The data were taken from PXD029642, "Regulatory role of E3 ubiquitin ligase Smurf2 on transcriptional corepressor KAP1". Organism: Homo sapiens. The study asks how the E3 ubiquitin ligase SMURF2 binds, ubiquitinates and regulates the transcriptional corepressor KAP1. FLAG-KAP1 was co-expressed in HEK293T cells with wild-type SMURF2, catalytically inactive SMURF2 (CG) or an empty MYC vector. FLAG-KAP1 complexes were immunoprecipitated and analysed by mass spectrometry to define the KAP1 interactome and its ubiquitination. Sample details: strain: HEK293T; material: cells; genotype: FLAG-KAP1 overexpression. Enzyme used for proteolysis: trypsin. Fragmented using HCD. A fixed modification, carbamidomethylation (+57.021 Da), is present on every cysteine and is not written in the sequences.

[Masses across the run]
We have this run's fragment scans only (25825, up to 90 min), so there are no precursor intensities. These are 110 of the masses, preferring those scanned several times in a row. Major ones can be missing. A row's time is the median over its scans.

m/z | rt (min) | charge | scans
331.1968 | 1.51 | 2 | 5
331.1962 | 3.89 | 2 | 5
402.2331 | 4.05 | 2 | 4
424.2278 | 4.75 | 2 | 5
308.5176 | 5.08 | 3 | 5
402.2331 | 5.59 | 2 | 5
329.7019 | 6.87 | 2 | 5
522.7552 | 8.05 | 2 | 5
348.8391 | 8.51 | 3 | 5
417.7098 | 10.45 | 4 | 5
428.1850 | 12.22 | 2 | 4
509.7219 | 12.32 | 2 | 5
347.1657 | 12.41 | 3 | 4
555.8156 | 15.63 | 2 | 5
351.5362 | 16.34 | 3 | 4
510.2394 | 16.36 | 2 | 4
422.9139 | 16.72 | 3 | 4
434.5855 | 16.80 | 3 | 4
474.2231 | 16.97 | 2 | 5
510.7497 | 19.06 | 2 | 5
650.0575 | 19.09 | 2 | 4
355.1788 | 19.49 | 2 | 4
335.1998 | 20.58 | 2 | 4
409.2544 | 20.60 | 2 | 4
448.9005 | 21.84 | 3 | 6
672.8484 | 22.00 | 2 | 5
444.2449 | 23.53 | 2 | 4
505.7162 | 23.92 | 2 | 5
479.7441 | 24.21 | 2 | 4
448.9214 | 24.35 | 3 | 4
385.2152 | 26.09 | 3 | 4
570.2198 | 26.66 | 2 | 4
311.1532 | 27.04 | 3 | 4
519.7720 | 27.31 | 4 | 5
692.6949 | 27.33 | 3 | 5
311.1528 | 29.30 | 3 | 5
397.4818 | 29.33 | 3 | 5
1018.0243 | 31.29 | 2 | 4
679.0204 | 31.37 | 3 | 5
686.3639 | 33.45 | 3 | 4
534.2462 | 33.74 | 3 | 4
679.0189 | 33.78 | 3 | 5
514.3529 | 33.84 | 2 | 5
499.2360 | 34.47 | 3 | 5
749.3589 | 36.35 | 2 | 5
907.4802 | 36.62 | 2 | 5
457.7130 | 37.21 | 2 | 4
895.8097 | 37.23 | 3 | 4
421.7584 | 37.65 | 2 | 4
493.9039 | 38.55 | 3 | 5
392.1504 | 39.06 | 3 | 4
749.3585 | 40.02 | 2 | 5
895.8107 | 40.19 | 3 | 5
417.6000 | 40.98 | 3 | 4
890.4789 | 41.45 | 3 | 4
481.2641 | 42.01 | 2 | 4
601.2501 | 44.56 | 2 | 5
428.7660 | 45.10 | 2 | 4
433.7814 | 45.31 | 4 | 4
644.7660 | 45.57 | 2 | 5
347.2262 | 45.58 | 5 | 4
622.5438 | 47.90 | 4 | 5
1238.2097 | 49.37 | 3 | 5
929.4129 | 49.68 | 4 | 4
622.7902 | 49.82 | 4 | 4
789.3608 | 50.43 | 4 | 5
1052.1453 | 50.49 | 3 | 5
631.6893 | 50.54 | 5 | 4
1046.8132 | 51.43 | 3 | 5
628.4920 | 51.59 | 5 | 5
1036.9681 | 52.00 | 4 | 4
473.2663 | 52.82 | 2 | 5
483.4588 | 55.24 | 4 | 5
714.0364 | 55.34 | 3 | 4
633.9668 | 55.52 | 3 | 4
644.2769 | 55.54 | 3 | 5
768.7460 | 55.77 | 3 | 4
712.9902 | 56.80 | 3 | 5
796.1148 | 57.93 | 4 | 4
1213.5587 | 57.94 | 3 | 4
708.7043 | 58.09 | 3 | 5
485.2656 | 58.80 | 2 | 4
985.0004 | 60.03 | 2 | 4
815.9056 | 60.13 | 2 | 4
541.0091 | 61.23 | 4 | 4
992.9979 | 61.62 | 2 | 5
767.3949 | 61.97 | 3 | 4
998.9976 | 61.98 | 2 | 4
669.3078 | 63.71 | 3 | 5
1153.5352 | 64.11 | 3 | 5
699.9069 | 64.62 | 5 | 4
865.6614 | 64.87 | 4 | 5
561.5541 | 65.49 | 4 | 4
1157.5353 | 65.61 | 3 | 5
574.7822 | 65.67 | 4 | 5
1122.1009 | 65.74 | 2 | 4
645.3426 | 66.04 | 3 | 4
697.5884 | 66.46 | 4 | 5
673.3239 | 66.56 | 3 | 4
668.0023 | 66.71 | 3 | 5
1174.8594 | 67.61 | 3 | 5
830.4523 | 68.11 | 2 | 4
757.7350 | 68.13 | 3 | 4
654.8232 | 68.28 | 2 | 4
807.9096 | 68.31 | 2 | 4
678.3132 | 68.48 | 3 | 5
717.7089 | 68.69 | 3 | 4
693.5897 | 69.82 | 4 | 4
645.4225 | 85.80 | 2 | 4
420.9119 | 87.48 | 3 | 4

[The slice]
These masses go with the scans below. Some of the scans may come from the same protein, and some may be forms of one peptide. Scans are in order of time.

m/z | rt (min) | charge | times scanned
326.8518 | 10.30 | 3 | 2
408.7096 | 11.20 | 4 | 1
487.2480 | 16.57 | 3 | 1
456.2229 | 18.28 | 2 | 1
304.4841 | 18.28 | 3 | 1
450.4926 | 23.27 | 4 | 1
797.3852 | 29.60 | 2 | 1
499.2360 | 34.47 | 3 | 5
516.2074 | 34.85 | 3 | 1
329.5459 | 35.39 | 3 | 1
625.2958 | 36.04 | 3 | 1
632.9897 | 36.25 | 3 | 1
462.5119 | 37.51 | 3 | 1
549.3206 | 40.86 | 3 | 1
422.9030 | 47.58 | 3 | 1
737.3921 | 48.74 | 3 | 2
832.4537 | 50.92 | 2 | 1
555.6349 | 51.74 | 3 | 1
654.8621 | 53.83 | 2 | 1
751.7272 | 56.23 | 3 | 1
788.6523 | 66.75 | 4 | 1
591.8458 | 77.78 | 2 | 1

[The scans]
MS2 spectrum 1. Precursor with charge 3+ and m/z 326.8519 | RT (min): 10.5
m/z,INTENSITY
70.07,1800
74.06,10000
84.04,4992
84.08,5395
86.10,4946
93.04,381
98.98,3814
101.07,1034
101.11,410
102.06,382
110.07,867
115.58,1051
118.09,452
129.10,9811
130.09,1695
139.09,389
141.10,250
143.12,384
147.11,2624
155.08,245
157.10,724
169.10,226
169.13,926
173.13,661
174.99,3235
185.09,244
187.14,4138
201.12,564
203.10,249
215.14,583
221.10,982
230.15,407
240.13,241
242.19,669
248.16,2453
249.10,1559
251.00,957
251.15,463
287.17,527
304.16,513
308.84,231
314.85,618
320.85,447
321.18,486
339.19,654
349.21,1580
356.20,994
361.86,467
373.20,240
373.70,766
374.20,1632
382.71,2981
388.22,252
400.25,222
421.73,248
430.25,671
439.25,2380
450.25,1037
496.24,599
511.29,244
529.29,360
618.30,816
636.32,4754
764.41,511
Possible sequences:
1. TLKGETTTK [0.90]
Source protein: Immunoglobulin G-binding protein G (spg, P06654, Streptococcus sp.), a common contaminant
Assigned peaks: y1 at 147.11; y1²⁺ at 74.06; y2 at 248.16; y3 at 349.21; y4 at 450.25; y6 at 636.32; y7 at 764.41; y7²⁺ at 382.71; y8²⁺ at 439.25; b2 at 215.14; b4 at 400.25; b5 at 529.29; y1-H2O at 129.10; y1-NH3 at 130.09; y2-H2O at 230.15; y2-H2O²⁺ at 115.58; y6-H2O at 618.30; y7-H2O²⁺ at 373.70; y7-NH3²⁺ at 374.20; y8-H2O²⁺ at 430.25; b5-H2O at 511.29; a2 at 187.14; parent-H2O³⁺ at 320.85; TT-H2O internal at 185.09; TT internal at 203.10; LK internal at 242.19; immonium E-H2O at 84.04; immonium K-NH3 at 84.08; immonium L/I at 86.10; immonium K at 101.11; immonium E at 102.06; parent-H2O³⁺ 13C at 321.18

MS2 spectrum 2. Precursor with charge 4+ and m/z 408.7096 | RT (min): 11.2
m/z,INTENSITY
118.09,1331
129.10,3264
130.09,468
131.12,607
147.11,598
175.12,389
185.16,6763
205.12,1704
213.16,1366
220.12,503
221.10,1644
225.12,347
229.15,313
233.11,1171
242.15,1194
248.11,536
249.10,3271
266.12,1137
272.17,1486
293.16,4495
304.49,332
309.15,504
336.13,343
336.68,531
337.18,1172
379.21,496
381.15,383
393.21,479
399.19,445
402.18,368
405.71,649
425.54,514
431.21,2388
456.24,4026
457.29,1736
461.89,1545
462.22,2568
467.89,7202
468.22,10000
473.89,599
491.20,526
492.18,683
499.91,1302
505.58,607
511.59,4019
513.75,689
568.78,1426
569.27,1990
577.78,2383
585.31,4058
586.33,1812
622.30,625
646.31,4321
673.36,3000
Possible sequences:
1. VIQHQDTHSEGKPR [0.99]
Source protein: Zinc finger protein 584 (ZNF584, Q8IVC4)
Assigned peaks: y1 at 175.12; y2 at 272.17; y4 at 457.29; y4²⁺ at 229.15; y5 at 586.33; y6 at 673.36; y6²⁺ at 337.18; y7²⁺ at 405.71; y8²⁺ at 456.24; y8³⁺ at 304.49; y9²⁺ at 513.75; y10²⁺ at 577.78; y11²⁺ at 646.31; y11³⁺ at 431.21; y12³⁺ at 473.89; y13³⁺ at 511.59; b2 at 213.16; y10-H2O²⁺ at 568.78; y10-NH3²⁺ at 569.27; a2 at 185.16; IQ internal at 242.15; QH internal at 266.12; IQH internal at 379.21; HQD internal at 381.15

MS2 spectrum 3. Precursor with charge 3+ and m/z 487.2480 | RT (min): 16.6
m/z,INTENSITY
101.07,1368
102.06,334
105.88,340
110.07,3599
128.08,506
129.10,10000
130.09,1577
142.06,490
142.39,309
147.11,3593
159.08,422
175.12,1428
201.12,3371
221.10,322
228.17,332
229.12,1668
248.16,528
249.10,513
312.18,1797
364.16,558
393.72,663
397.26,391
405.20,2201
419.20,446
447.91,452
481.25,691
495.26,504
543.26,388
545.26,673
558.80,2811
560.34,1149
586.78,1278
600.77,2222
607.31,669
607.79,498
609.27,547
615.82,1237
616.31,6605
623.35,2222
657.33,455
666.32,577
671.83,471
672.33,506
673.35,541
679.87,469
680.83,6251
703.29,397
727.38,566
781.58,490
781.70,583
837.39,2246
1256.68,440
Possible sequences:
1. VEDERAHPEHLK [0.99]
Source protein: Zinc finger protein 584 (ZNF584, Q8IVC4)
Assigned peaks: y1 at 147.11; y3 at 397.26; y5 at 623.35; y5²⁺ at 312.18; y9²⁺ at 558.80; y10²⁺ at 616.31; y11²⁺ at 680.83; b2 at 229.12; b7 at 837.39; b7²⁺ at 419.20; b10²⁺ at 600.77; y1-H2O at 129.10; y1-NH3 at 130.09; y10-H2O²⁺ at 607.31; y11-H2O²⁺ at 671.83; y11-NH3²⁺ at 672.33; a2 at 201.12; parent-H2O³⁺ at 481.25; HPE internal at 364.16; immonium E at 102.06; immonium H at 110.07

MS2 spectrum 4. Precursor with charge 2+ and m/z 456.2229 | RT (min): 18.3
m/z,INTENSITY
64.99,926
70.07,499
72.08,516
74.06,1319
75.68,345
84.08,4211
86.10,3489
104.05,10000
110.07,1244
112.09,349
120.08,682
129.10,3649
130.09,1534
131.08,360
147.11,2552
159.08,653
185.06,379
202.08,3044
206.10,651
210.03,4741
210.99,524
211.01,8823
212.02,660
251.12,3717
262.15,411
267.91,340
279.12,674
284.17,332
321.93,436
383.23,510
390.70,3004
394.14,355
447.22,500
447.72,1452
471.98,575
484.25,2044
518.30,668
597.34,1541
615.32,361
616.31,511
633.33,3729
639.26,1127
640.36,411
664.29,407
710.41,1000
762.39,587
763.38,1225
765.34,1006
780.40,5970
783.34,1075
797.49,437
Possible sequences:
1. MFDRNTK [0.99]
Source protein: Serine/threonine-protein phosphatase 2A 55 kDa regulatory subunit B alpha isoform (PPP2R2A, P63151) (or a close relative)
Assigned peaks: y1 at 147.11; y4 at 518.30; y5 at 633.33; y6 at 780.40; y6²⁺ at 390.70; b2 at 279.12; b3 at 394.14; b5 at 664.29; b6 at 765.34; y1-H2O at 129.10; y1-NH3 at 130.09; y5-H2O at 615.32; y5-NH3 at 616.31; y6-H2O at 762.39; y6-NH3 at 763.38; a2 at 251.12; parent-H2O²⁺ at 447.22; parent-NH3²⁺ at 447.72; immonium T at 74.06; immonium K-NH3 at 84.08; immonium M at 104.05; immonium R-NH3 at 112.09; immonium F at 120.08

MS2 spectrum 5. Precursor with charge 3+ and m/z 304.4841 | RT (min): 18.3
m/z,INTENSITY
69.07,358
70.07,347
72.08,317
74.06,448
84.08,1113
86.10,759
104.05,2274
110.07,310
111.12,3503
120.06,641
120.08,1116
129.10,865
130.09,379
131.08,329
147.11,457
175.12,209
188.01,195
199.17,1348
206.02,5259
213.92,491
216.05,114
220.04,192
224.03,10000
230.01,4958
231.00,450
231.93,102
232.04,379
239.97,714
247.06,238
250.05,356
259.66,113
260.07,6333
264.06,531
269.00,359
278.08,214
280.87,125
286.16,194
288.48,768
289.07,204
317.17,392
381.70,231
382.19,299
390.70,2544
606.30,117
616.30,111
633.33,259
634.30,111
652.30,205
The same neutral mass as scan 4, at another charge and at about the same time. The peaks in common include that scan's y1, y5 and y6²⁺.
Possible sequences:
1. MFDRNTK [0.95]
Source protein: Serine/threonine-protein phosphatase 2A 55 kDa regulatory subunit B alpha isoform (PPP2R2A, P63151) (or a close relative)
Assigned peaks: y1 at 147.11; y1²⁺ at 74.06; y4²⁺ at 259.66; y5 at 633.33; y5²⁺ at 317.17; y6²⁺ at 390.70; y1-H2O at 129.10; y1-NH3 at 130.09; y6-H2O²⁺ at 381.70; y6-NH3²⁺ at 382.19; immonium K-NH3 at 84.08; immonium M at 104.05; immonium F at 120.08

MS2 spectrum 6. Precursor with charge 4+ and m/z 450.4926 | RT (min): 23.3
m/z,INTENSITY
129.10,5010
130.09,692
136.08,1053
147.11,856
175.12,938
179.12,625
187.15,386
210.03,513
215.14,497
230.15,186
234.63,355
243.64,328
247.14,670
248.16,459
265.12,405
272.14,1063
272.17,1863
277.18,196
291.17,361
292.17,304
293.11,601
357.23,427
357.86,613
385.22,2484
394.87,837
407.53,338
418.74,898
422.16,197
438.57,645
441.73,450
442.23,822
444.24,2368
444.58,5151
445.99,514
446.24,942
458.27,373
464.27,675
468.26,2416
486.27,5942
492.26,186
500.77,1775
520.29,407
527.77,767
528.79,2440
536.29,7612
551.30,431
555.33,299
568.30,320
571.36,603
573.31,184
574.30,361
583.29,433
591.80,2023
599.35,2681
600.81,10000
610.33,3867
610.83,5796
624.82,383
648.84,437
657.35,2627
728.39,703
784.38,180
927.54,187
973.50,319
Possible sequences:
1. RDITLEASRENNKPR [0.99]
Source protein: Serine/threonine-protein phosphatase 2A 55 kDa regulatory subunit B alpha isoform (PPP2R2A, P63151)
Assigned peaks: y1 at 175.12; y2 at 272.17; y8²⁺ at 500.77; y9²⁺ at 536.29; y9³⁺ at 357.86; y10²⁺ at 600.81; y11²⁺ at 657.35; y11³⁺ at 438.57; b2 at 272.14; b3 at 385.22; b4 at 486.27; b4²⁺ at 243.64; b5 at 599.35; b6 at 728.39; y8-NH3²⁺ at 492.26; y9-NH3²⁺ at 527.77; y10-H2O²⁺ at 591.80; y11-NH3²⁺ at 648.84; b4-H2O at 468.26; b4-H2O²⁺ at 234.63; b5-H2O²⁺ at 291.17; a3 at 357.23; a4 at 458.27; a5 at 571.36; parent-H2O⁴⁺ at 445.99; parent-NH3⁴⁺ at 446.24; IT-CO internal at 187.15; IT internal at 215.14

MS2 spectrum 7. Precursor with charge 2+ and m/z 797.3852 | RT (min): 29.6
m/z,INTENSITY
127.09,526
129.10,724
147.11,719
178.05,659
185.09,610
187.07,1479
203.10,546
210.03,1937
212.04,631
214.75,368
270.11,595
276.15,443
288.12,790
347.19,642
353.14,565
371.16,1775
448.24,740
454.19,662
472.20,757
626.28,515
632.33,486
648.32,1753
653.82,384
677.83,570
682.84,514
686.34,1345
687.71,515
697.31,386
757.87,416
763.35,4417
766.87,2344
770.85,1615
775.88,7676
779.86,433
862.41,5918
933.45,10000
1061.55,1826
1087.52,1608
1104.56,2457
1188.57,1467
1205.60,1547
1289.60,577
Possible sequences:
1. GETTTK[Carbamyl]AVDAETAEK [0.90]
Source protein: Immunoglobulin G-binding protein G (spg, P06654, Streptococcus sp.), a common contaminant
Assigned peaks: y1 at 147.11; y2 at 276.15; y3 at 347.19; y4 at 448.24; y6 at 648.32; y7 at 763.35; y8 at 862.41; y9 at 933.45; y10 at 1104.56; y11 at 1205.60; y12²⁺ at 653.82; b2 at 187.07; b3 at 288.12; y1-H2O at 129.10; y10-NH3 at 1087.52; y11-NH3 at 1188.57; b3-H2O at 270.11; b4-H2O at 371.16; b5-H2O at 472.20; TT-H2O internal at 185.09; TT internal at 203.10

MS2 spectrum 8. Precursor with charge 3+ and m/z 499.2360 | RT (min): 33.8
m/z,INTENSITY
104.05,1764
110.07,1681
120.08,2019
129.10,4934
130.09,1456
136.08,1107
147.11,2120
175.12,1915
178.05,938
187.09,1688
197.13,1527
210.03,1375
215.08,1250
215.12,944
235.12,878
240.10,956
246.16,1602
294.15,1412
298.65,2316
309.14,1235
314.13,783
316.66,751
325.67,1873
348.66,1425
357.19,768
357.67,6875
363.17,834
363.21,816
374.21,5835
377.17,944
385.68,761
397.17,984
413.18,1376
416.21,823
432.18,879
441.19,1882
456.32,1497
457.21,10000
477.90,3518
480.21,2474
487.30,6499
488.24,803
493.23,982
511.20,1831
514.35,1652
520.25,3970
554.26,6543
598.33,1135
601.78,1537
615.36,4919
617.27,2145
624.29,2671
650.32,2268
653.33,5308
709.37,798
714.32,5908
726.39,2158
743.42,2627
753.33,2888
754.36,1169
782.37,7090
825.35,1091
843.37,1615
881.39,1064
Possible sequences: no confident match

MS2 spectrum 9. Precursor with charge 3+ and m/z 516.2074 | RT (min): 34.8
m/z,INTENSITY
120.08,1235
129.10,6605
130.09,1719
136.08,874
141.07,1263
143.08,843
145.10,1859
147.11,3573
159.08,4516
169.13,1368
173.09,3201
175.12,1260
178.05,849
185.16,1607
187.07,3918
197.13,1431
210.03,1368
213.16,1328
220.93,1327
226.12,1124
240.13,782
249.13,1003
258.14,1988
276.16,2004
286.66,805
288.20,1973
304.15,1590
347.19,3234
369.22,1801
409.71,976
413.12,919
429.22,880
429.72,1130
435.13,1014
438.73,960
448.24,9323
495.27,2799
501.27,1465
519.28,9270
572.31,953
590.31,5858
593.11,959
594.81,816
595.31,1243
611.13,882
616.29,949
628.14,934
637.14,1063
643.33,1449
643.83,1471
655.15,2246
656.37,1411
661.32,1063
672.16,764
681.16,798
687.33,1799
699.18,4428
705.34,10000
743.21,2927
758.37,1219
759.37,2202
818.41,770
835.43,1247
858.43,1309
Possible sequences:
1. GETTTEAVDAATAEK with an iron(III) ion in place of three protons (+52.911 Da) (unlocalised) [0.90]
Source protein: Immunoglobulin G-binding protein G (spg, P06654, Streptococcus sp.), a common contaminant
Assigned peaks: y1 at 147.11; y2 at 276.16; y3 at 347.19; y4 at 448.24; y5 at 519.28; y6 at 590.31; y7 at 705.34; b2 at 187.07; b6 at 672.16; b7 at 743.21; y1-H2O at 129.10; y1-NH3 at 130.09; y2-H2O at 258.14; y5-H2O at 501.27; y6-H2O at 572.31; y6-H2O²⁺ at 286.66; y7-H2O at 687.33; y9-H2O²⁺ at 429.22; a2 at 159.08; AA internal at 143.08; AT-CO internal at 145.10; AT internal at 173.09; TTT internal at 304.15

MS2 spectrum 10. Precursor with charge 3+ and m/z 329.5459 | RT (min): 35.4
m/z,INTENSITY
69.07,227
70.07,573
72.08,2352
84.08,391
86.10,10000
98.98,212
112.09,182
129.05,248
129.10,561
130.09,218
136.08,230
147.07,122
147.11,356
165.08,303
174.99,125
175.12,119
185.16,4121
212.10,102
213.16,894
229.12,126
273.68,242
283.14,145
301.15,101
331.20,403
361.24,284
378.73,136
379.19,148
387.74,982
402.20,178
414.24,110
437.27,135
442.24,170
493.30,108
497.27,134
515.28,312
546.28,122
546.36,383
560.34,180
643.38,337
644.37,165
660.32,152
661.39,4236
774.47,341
Possible sequences:
1. LVIN[Deamidated]GKTLK [0.99]
Source protein: Immunoglobulin G-binding protein G (spg, P06654, Streptococcus sp.), a common contaminant
Assigned peaks: y1 at 147.11; y3 at 361.24; y5 at 546.36; y5²⁺ at 273.68; y6 at 661.39; y6²⁺ at 331.20; y7 at 774.47; y7²⁺ at 387.74; y8²⁺ at 437.27; b2 at 213.16; y1-H2O at 129.10; y1-NH3 at 130.09; y6-H2O at 643.38; y7-H2O²⁺ at 378.73; a2 at 185.16; IN[Deamidated] internal at 229.12; N[Deamidated]GK internal at 301.15; N[Deamidated]GKT internal at 402.20; IN[Deamidated]GK internal at 414.24; immonium V at 72.08; immonium K-NH3 at 84.08; immonium L/I at 86.10

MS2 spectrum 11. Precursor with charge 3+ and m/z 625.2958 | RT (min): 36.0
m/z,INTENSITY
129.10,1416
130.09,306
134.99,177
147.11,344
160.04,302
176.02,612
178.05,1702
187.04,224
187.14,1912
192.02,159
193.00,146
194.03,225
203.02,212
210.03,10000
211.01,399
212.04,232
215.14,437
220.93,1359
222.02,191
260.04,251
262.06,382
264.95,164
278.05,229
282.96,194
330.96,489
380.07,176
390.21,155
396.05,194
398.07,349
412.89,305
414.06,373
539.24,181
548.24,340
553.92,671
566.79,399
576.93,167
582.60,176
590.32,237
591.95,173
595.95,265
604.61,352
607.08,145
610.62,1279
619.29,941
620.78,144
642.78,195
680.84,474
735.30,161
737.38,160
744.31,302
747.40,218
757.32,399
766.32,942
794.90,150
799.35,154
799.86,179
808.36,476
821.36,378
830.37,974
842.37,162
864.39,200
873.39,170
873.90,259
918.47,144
Possible sequences:
1. TLKGETTTEAVDAATAEK with a calcium ion in place of two protons (+37.947 Da) (unlocalised) [0.40]
Source protein: Immunoglobulin G-binding protein G (spg, P06654, Streptococcus sp.), a common contaminant, if the peptide is right
Assigned peaks: y1 at 147.11; y6 at 590.32; y15²⁺ at 766.32; y16²⁺ at 830.37; y16³⁺ at 553.92; b2 at 215.14; b12²⁺ at 642.78; b16²⁺ at 799.86; b17²⁺ at 864.39; y1-H2O at 129.10; y1-NH3 at 130.09; y15-H2O²⁺ at 757.32; y16-H2O²⁺ at 821.36; a2 at 187.14; parent-H2O³⁺ at 619.29

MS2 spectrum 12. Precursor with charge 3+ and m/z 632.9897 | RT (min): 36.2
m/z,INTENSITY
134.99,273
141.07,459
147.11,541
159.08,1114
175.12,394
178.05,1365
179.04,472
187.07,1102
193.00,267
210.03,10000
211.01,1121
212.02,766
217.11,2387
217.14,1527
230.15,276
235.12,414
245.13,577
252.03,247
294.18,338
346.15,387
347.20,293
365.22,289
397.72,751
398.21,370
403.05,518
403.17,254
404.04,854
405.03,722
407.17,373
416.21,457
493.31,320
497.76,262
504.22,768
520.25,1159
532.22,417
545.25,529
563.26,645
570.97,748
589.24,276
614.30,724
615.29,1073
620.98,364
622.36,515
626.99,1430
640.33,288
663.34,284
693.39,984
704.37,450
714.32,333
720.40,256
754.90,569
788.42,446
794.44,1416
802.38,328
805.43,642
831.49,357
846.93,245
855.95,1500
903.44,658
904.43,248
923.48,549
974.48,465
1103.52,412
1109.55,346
Relative to scan 7, this peptide measures about 303.19 Da heavier. The peaks in common include that scan's b2 and y1. Shifted by that mass, divided by the ion's charge: that scan's y12²⁺ to 805.43 (y15²⁺ here).
Possible sequences:
1. GETTTKAVDAETAEKAFK [0.99]
Source protein: Immunoglobulin G-binding protein G (spg, P06654, Streptococcus sp.), a common contaminant
Assigned peaks: y1 at 147.11; y2 at 294.18; y3 at 365.22; y4 at 493.31; y5 at 622.36; y6 at 693.39; y6²⁺ at 347.20; y7 at 794.44; y7²⁺ at 397.72; y8 at 923.48; y9²⁺ at 497.76; y10 at 1109.55; y12²⁺ at 640.33; y13²⁺ at 704.37; y14²⁺ at 754.90; y15²⁺ at 805.43; y16²⁺ at 855.95; y16³⁺ at 570.97; b2 at 187.07; b8 at 788.42; b9 at 903.44; b10 at 974.48; b11 at 1103.52; b16²⁺ at 802.38; y16-H2O²⁺ at 846.93; a2 at 159.08; parent-H2O³⁺ at 626.99

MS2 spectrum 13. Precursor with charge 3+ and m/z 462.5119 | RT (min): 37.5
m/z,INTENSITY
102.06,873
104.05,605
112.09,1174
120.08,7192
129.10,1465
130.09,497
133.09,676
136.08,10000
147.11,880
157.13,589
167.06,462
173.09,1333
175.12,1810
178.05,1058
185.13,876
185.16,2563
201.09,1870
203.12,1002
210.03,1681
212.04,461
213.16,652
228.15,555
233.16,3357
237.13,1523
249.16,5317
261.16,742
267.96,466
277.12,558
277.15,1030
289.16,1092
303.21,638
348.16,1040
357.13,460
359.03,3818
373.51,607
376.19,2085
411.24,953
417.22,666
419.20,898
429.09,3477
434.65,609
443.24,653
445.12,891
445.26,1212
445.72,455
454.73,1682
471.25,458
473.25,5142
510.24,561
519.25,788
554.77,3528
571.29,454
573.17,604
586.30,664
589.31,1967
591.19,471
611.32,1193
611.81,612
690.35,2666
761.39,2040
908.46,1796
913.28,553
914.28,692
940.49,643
Possible sequences:
1. LFEEPEDPSNR + an iron(III) ion in place of three protons (+52.911 Da) (site open) [0.90]
Source protein: Serine/threonine-protein phosphatase 2A 55 kDa regulatory subunit B alpha isoform (PPP2R2A, P63151) (or a close relative)
Assigned peaks: y1 at 175.12; y2 at 289.16; y3 at 376.19; y4 at 473.25; y4²⁺ at 237.13; b2 at 261.16; b7 at 913.28; a2 at 233.16; immonium E at 102.06; immonium R-NH3 at 112.09; immonium F at 120.08

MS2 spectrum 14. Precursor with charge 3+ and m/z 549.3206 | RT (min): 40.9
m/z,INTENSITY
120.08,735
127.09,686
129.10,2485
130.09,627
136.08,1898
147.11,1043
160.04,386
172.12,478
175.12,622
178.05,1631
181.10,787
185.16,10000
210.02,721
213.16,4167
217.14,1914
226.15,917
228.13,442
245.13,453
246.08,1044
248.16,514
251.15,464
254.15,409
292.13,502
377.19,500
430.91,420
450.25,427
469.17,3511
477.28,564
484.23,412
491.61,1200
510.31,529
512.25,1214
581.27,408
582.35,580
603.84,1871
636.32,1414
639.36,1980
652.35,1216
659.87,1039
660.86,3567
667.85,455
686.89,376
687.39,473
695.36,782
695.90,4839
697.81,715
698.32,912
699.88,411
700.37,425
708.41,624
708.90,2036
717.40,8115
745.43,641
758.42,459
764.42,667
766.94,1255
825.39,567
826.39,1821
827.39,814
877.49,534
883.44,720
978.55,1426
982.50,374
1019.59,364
Against scan 1, the neutral mass is about 667.41 Da heavier. Shared peaks include scan 1's y1, y2, y4, y6 and y7.
Possible sequences:
1. LVINGK[Carbamyl]TLKGETTTK [0.90]
Source protein: Immunoglobulin G-binding protein G (spg, P06654, Streptococcus sp.), a common contaminant
Assigned peaks: y1 at 147.11; y2 at 248.16; y4 at 450.25; y6 at 636.32; y7 at 764.42; y8 at 877.49; y9 at 978.55; y11²⁺ at 603.84; y12²⁺ at 660.86; y13²⁺ at 717.40; y14²⁺ at 766.94; b2 at 213.16; y1-H2O at 129.10; y1-NH3 at 130.09; y12-NH3²⁺ at 652.35; y13-NH3²⁺ at 708.90; y14-NH3²⁺ at 758.42; a2 at 185.16; IN internal at 228.13

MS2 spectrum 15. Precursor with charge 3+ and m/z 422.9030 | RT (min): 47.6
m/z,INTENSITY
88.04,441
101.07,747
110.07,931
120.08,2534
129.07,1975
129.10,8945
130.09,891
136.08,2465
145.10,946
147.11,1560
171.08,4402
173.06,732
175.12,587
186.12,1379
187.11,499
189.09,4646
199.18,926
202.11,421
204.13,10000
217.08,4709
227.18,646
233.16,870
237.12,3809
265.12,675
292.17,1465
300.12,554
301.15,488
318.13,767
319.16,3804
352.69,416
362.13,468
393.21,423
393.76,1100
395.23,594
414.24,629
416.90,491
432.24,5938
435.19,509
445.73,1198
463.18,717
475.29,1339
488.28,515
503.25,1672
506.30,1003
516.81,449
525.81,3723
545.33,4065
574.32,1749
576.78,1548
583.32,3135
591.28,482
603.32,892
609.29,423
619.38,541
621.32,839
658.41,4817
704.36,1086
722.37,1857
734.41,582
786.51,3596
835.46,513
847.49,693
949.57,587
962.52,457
Possible sequences:
1. TDTYKLILN[Deamidated]GK [0.99]
Source protein: Immunoglobulin G-binding protein G (spg, P06654, Streptococcus sp.), a common contaminant
Assigned peaks: y1 at 147.11; y2 at 204.13; y3 at 319.16; y4 at 432.24; y5 at 545.33; y6 at 658.41; y7 at 786.51; y7²⁺ at 393.76; y8 at 949.57; y8²⁺ at 475.29; y9²⁺ at 525.81; b2 at 217.08; b3 at 318.13; b5 at 609.29; b6 at 722.37; b7 at 835.46; y1-H2O at 129.10; y1-NH3 at 130.09; y2-H2O at 186.12; y2-NH3 at 187.11; y3-H2O at 301.15; y4-H2O at 414.24; y9-H2O²⁺ at 516.81; y10-H2O²⁺ at 574.32; b3-H2O at 300.12; b4-H2O at 463.18; b5-H2O at 591.28; b6-H2O at 704.36; b6-H2O²⁺ at 352.69; a2 at 189.09; parent-H2O³⁺ at 416.90; N[Deamidated]G internal at 173.06; LI-CO internal at 199.18; LI internal at 227.18; TY-CO internal at 237.12; TY internal at 265.12; YK internal at 292.17; TYK internal at 393.21; TYKL internal at 506.30; immonium D at 88.04; immonium Y at 136.08

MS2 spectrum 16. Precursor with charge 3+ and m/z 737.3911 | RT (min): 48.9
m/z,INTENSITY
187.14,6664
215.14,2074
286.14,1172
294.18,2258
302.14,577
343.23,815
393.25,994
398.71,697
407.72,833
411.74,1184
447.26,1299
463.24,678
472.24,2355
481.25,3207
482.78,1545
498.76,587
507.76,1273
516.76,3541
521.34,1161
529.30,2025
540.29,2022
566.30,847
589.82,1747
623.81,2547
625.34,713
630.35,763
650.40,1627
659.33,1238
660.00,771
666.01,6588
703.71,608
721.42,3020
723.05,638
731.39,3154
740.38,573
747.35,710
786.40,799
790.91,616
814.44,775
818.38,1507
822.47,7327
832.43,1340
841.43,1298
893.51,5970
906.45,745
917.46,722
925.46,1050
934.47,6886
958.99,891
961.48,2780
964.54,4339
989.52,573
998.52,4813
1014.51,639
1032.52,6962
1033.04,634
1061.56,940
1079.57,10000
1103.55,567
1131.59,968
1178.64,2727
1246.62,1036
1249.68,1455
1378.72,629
Possible sequences:
1. TLKGETTTEAVDAATAEKVFK [0.99]
Source protein: Immunoglobulin G-binding protein G (spg, P06654, Streptococcus sp.), a common contaminant
Assigned peaks: y2 at 294.18; y3 at 393.25; y4 at 521.34; y6 at 721.42; y7 at 822.47; y7²⁺ at 411.74; y8 at 893.51; y8²⁺ at 447.26; y9 at 964.54; y9²⁺ at 482.78; y10 at 1079.57; y10²⁺ at 540.29; y11 at 1178.64; y11²⁺ at 589.82; y12 at 1249.68; y12²⁺ at 625.34; y13 at 1378.72; y14²⁺ at 740.38; y15²⁺ at 790.91; y16²⁺ at 841.43; y18²⁺ at 934.47; y19²⁺ at 998.52; y19³⁺ at 666.01; y20³⁺ at 703.71; b2 at 215.14; b3 at 343.23; b5 at 529.30; b6 at 630.35; b7 at 731.39; b8 at 832.43; b9 at 961.48; b9²⁺ at 481.25; b10 at 1032.52; b10²⁺ at 516.76; b11 at 1131.59; b11²⁺ at 566.30; b12 at 1246.62; b12²⁺ at 623.81; b13²⁺ at 659.33; b19²⁺ at 958.99; y10-H2O at 1061.56; y18-H2O²⁺ at 925.46; y19-H2O²⁺ at 989.52; b8-H2O at 814.44; b8-H2O²⁺ at 407.72; b9-H2O²⁺ at 472.24; b10-H2O at 1014.51; b10-H2O²⁺ at 507.76; a2 at 187.14; AVD internal at 286.14; TEA internal at 302.14

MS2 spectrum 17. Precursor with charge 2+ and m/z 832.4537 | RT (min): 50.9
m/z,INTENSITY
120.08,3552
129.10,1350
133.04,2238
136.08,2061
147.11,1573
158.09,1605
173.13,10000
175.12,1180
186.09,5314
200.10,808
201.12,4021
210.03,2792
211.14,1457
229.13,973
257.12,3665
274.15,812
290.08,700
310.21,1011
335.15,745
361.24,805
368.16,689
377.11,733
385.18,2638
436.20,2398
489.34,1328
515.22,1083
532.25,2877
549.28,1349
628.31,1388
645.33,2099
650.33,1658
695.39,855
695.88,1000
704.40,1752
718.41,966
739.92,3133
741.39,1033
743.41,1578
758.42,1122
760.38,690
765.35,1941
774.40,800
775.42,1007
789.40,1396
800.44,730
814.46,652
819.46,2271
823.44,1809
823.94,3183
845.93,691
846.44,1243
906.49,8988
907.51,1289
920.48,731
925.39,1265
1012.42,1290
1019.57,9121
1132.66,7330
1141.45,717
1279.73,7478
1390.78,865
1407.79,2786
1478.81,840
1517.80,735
Possible sequences:
1. NAAQFLLSTNDKTIK [0.99]
Source protein: Serine/threonine-protein phosphatase 2A 55 kDa regulatory subunit B alpha isoform (PPP2R2A, P63151)
Assigned peaks: y1 at 147.11; y3 at 361.24; y4 at 489.34; y6 at 718.41; y7 at 819.46; y8 at 906.49; y9 at 1019.57; y10 at 1132.66; y11 at 1279.73; y12 at 1407.79; y12²⁺ at 704.40; y13 at 1478.81; y13²⁺ at 739.92; b2 at 186.09; b3 at 257.12; b4 at 385.18; b5 at 532.25; b6 at 645.33; b7 at 758.42; b14 at 1517.80; y1-H2O at 129.10; y12-H2O²⁺ at 695.39; y12-NH3²⁺ at 695.88; b4-NH3 at 368.16; b5-NH3 at 515.22; b6-NH3 at 628.31; b7-NH3 at 741.39; a2 at 158.09; a3 at 229.13; parent-H2O²⁺ at 823.44; parent-NH3²⁺ at 823.94; LS-CO internal at 173.13; AQ internal at 200.10; LS internal at 201.12; immonium F at 120.08

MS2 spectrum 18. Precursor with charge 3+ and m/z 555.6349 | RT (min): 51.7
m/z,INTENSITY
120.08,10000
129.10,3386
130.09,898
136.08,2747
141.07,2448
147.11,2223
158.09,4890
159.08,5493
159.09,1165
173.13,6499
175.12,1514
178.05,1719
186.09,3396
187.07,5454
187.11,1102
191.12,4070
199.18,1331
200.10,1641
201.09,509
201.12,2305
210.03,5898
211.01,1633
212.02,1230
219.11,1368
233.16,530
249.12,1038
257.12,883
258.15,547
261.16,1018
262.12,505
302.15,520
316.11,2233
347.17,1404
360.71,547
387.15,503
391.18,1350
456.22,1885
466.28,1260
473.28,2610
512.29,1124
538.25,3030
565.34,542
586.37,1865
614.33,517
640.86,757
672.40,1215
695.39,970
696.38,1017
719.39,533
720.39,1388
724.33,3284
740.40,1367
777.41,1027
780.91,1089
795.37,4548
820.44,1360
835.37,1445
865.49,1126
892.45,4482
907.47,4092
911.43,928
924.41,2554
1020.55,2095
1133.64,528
Relative to scan 17, this peptide measures about 0.99 Da heavier. Shared peaks include that scan's b2, b3 and y1. Moved by the same mass: scan 17's y6 to 719.39, y7 to 820.44, y8 to 907.47, y9 to 1020.55, y10 to 1133.64.
Possible sequences:
1. NAAQFLLSTN[Deamidated]DKTIK [0.90]
Source protein: Serine/threonine-protein phosphatase 2A 55 kDa regulatory subunit B alpha isoform (PPP2R2A, P63151)
Assigned peaks: y1 at 147.11; y6 at 719.39; y7 at 820.44; y8 at 907.47; y9 at 1020.55; y10 at 1133.64; y11²⁺ at 640.86; y13²⁺ at 740.40; b2 at 186.09; b3 at 257.12; y1-H2O at 129.10; y1-NH3 at 130.09; y12-NH3²⁺ at 696.38; a2 at 158.09; AQF internal at 347.17; immonium F at 120.08

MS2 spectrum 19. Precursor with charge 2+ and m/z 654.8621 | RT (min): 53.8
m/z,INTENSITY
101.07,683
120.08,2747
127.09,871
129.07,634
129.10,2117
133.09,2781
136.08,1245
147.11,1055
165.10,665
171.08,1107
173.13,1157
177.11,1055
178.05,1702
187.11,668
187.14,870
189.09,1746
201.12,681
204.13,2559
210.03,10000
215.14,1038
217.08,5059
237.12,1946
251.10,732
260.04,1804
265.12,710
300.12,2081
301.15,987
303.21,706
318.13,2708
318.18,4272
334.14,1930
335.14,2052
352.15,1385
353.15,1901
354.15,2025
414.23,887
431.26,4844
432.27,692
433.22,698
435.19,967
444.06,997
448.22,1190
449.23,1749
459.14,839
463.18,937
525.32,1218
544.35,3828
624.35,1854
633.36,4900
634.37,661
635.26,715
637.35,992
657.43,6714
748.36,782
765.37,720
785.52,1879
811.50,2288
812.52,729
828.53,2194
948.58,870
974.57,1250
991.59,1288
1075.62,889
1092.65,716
Relative to scan 15, the neutral mass is about 42.02 Da heavier. Shared peaks include that scan's b2, b3, y1 and y2. Moved by the same mass: scan 15's y7 to 828.53, y8 to 991.59.
Possible sequences:
1. TDTYK[Carbamyl]LILNGK [0.90]
Source protein: Immunoglobulin G-binding protein G (spg, P06654, Streptococcus sp.), a common contaminant
Assigned peaks: y1 at 147.11; y2 at 204.13; y3 at 318.18; y4 at 431.26; y5 at 544.35; y6 at 657.43; y7 at 828.53; y8 at 991.59; y9 at 1092.65; b2 at 217.08; b3 at 318.13; y1-H2O at 129.10; y2-NH3 at 187.11; y3-NH3 at 301.15; y4-NH3 at 414.23; y7-NH3 at 811.50; y8-NH3 at 974.57; y9-NH3 at 1075.62; b3-H2O at 300.12; b4-H2O at 463.18; b5-NH3 at 635.26; a2 at 189.09; TY-CO internal at 237.12; TY internal at 265.12; immonium Y at 136.08

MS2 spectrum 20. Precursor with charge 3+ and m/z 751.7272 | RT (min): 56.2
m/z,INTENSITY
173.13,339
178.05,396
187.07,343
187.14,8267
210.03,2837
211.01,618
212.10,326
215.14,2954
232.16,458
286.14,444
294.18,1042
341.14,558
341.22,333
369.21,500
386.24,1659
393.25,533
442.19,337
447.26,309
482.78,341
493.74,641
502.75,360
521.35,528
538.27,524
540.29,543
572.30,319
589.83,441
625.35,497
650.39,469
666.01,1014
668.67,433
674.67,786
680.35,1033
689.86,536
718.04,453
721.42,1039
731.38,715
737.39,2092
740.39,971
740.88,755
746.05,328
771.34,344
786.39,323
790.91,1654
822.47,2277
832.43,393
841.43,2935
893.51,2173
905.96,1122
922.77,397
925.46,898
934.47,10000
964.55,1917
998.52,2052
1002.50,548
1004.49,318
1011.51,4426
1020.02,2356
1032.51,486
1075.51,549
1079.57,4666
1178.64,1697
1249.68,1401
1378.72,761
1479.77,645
Relative to scan 16, the neutral mass is about 43.01 Da heavier. Recurring here: that scan's y11²⁺, y12, y12²⁺, y13, y14²⁺, y15²⁺, y16²⁺ and y18²⁺. Moved by the same mass, divided by the ion's charge: scan 16's b3 to 386.24, b5 to 572.30, b9 to 1004.49, b9²⁺ to 502.75, b10 to 1075.51.
Possible sequences:
1. TLK[Carbamyl]GETTTEAVDAATAEKVFK [0.90]
Source protein: Immunoglobulin G-binding protein G (spg, P06654, Streptococcus sp.), a common contaminant
Assigned peaks: y2 at 294.18; y3 at 393.25; y4 at 521.35; y5 at 650.39; y6 at 721.42; y7 at 822.47; y8 at 893.51; y8²⁺ at 447.26; y9 at 964.55; y9²⁺ at 482.78; y10 at 1079.57; y10²⁺ at 540.29; y11 at 1178.64; y11²⁺ at 589.83; y12 at 1249.68; y12²⁺ at 625.35; y13 at 1378.72; y13²⁺ at 689.86; y14 at 1479.77; y14²⁺ at 740.39; y15²⁺ at 790.91; y16²⁺ at 841.43; y17²⁺ at 905.96; y18²⁺ at 934.47; y19²⁺ at 1020.02; y19³⁺ at 680.35; y20³⁺ at 718.04; b2 at 215.14; b3 at 386.24; b5 at 572.30; b9 at 1004.49; b9²⁺ at 502.75; b10 at 1075.51; b10²⁺ at 538.27; y14-H2O²⁺ at 731.38; y16-H2O²⁺ at 832.43; y18-H2O²⁺ at 925.46; y19-NH3²⁺ at 1011.51; b3-NH3 at 369.21; b9-H2O²⁺ at 493.74; a2 at 187.14; parent-NH3³⁺ at 746.05; GE internal at 187.07; AVD internal at 286.14

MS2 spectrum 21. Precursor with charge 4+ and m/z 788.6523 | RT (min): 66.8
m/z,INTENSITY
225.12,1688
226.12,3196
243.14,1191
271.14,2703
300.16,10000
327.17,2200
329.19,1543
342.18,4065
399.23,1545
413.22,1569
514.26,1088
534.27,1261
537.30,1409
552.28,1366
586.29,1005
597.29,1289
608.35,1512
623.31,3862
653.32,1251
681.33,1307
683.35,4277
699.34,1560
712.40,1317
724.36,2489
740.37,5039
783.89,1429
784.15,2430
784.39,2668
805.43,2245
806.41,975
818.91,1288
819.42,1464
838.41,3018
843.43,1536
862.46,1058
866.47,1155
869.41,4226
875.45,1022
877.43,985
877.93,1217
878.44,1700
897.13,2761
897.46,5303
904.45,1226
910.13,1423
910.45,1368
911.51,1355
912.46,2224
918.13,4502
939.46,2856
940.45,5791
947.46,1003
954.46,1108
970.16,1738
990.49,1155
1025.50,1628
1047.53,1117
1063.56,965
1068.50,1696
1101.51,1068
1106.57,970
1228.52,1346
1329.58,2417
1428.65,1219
Possible sequences:
1. SIGVPIK[Carbamyl]VLHEAEGHIVTCETNTGEVYR [0.20]
2. [Carbamyl]-SIGVPIKVLHEAEGHIVTCETNTGEVYR [0.10]
The doubt is over which residue is modified.
Source protein: Small nuclear ribonucleoprotein Sm D3 (SNRPD3, P62318), if the peptide is right
Assigned peaks for the first candidate: y5 at 623.31; y6 at 724.36; y7 at 838.41; y8 at 939.46; y9 at 1068.50; y10 at 1228.52; y11 at 1329.58; y12 at 1428.65; y19²⁺ at 1101.51; b16²⁺ at 862.46; b17³⁺ at 608.35; parent-H2O⁴⁺ at 784.15; parent-NH3⁴⁺ at 784.39

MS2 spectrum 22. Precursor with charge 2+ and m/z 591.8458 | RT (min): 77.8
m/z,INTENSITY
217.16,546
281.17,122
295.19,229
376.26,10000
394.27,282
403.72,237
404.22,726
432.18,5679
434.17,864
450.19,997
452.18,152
Possible sequences: not identified

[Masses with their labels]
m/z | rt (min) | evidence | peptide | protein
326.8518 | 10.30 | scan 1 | TLKGETTTK | spg of Streptococcus sp., a contaminant
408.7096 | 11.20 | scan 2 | VIQHQDTHSEGKPR | ZNF584
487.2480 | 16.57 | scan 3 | VEDERAHPEHLK | ZNF584
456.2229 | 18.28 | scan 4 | MFDRNTK | PPP2R2A (or a close relative)
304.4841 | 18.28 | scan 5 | MFDRNTK | PPP2R2A (or a close relative)
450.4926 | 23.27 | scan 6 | RDITLEASRENNKPR | PPP2R2A
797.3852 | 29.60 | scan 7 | GETTTK[Carbamyl]AVDAETAEK | spg of Streptococcus sp., a contaminant
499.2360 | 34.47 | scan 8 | unassigned | -
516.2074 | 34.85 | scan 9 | GETTTEAVDAATAEK plus an iron(III) ion in place of three protons (+52.911 Da), site not determined | spg of Streptococcus sp., a contaminant
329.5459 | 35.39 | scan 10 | LVIN[Deamidated]GKTLK | spg of Streptococcus sp., a contaminant
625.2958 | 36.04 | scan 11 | TLKGETTTEAVDAATAEK with a calcium ion in place of two protons (+37.947 Da) (unlocalised) (only a guess) | spg of Streptococcus sp., a contaminant, if the peptide is right
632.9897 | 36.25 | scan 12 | GETTTKAVDAETAEKAFK | spg of Streptococcus sp., a contaminant
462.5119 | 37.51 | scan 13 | LFEEPEDPSNR + an iron(III) ion in place of three protons (+52.911 Da) (site open) | PPP2R2A (or a close relative)
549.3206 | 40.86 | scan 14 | LVINGK[Carbamyl]TLKGETTTK | spg of Streptococcus sp., a contaminant
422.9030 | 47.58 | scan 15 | TDTYKLILN[Deamidated]GK | spg of Streptococcus sp., a contaminant
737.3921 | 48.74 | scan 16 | TLKGETTTEAVDAATAEKVFK | spg of Streptococcus sp., a contaminant
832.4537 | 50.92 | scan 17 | NAAQFLLSTNDKTIK | PPP2R2A
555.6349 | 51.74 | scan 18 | NAAQFLLSTN[Deamidated]DKTIK | PPP2R2A
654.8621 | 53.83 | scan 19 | TDTYK[Carbamyl]LILNGK | spg of Streptococcus sp., a contaminant
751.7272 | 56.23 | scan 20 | TLK[Carbamyl]GETTTEAVDAATAEKVFK | spg of Streptococcus sp., a contaminant
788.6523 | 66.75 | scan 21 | SIGVPIK[Carbamyl]VLHEAEGHIVTCETNTGEVYR (only a guess) | SNRPD3, if the peptide is right
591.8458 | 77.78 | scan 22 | unassigned | -

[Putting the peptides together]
- Scans 1, 7, 9, 10, 12, 14, 15, 16, 19 and 20: 8 peptides of Immunoglobulin G-binding protein G (spg, P06654, Streptococcus sp.), a common contaminant. These scans cover residues 226-257 and 301-327 of its 448 residues. Scan 11 may belong here too.
- Scans 2 and 3: 2 peptides of Zinc finger protein 584 (ZNF584, Q8IVC4). These scans cover residues 103-114 and 118-131 of its 421 residues.
- Scans 4, 5, 6, 13, 17 and 18: 4 peptides of Serine/threonine-protein phosphatase 2A 55 kDa regulatory subunit B alpha isoform (PPP2R2A, P63151). These scans cover residues 106-120, 268-278 and 368-389 of its 447 residues. 2 of the peptides could also come from a close relative.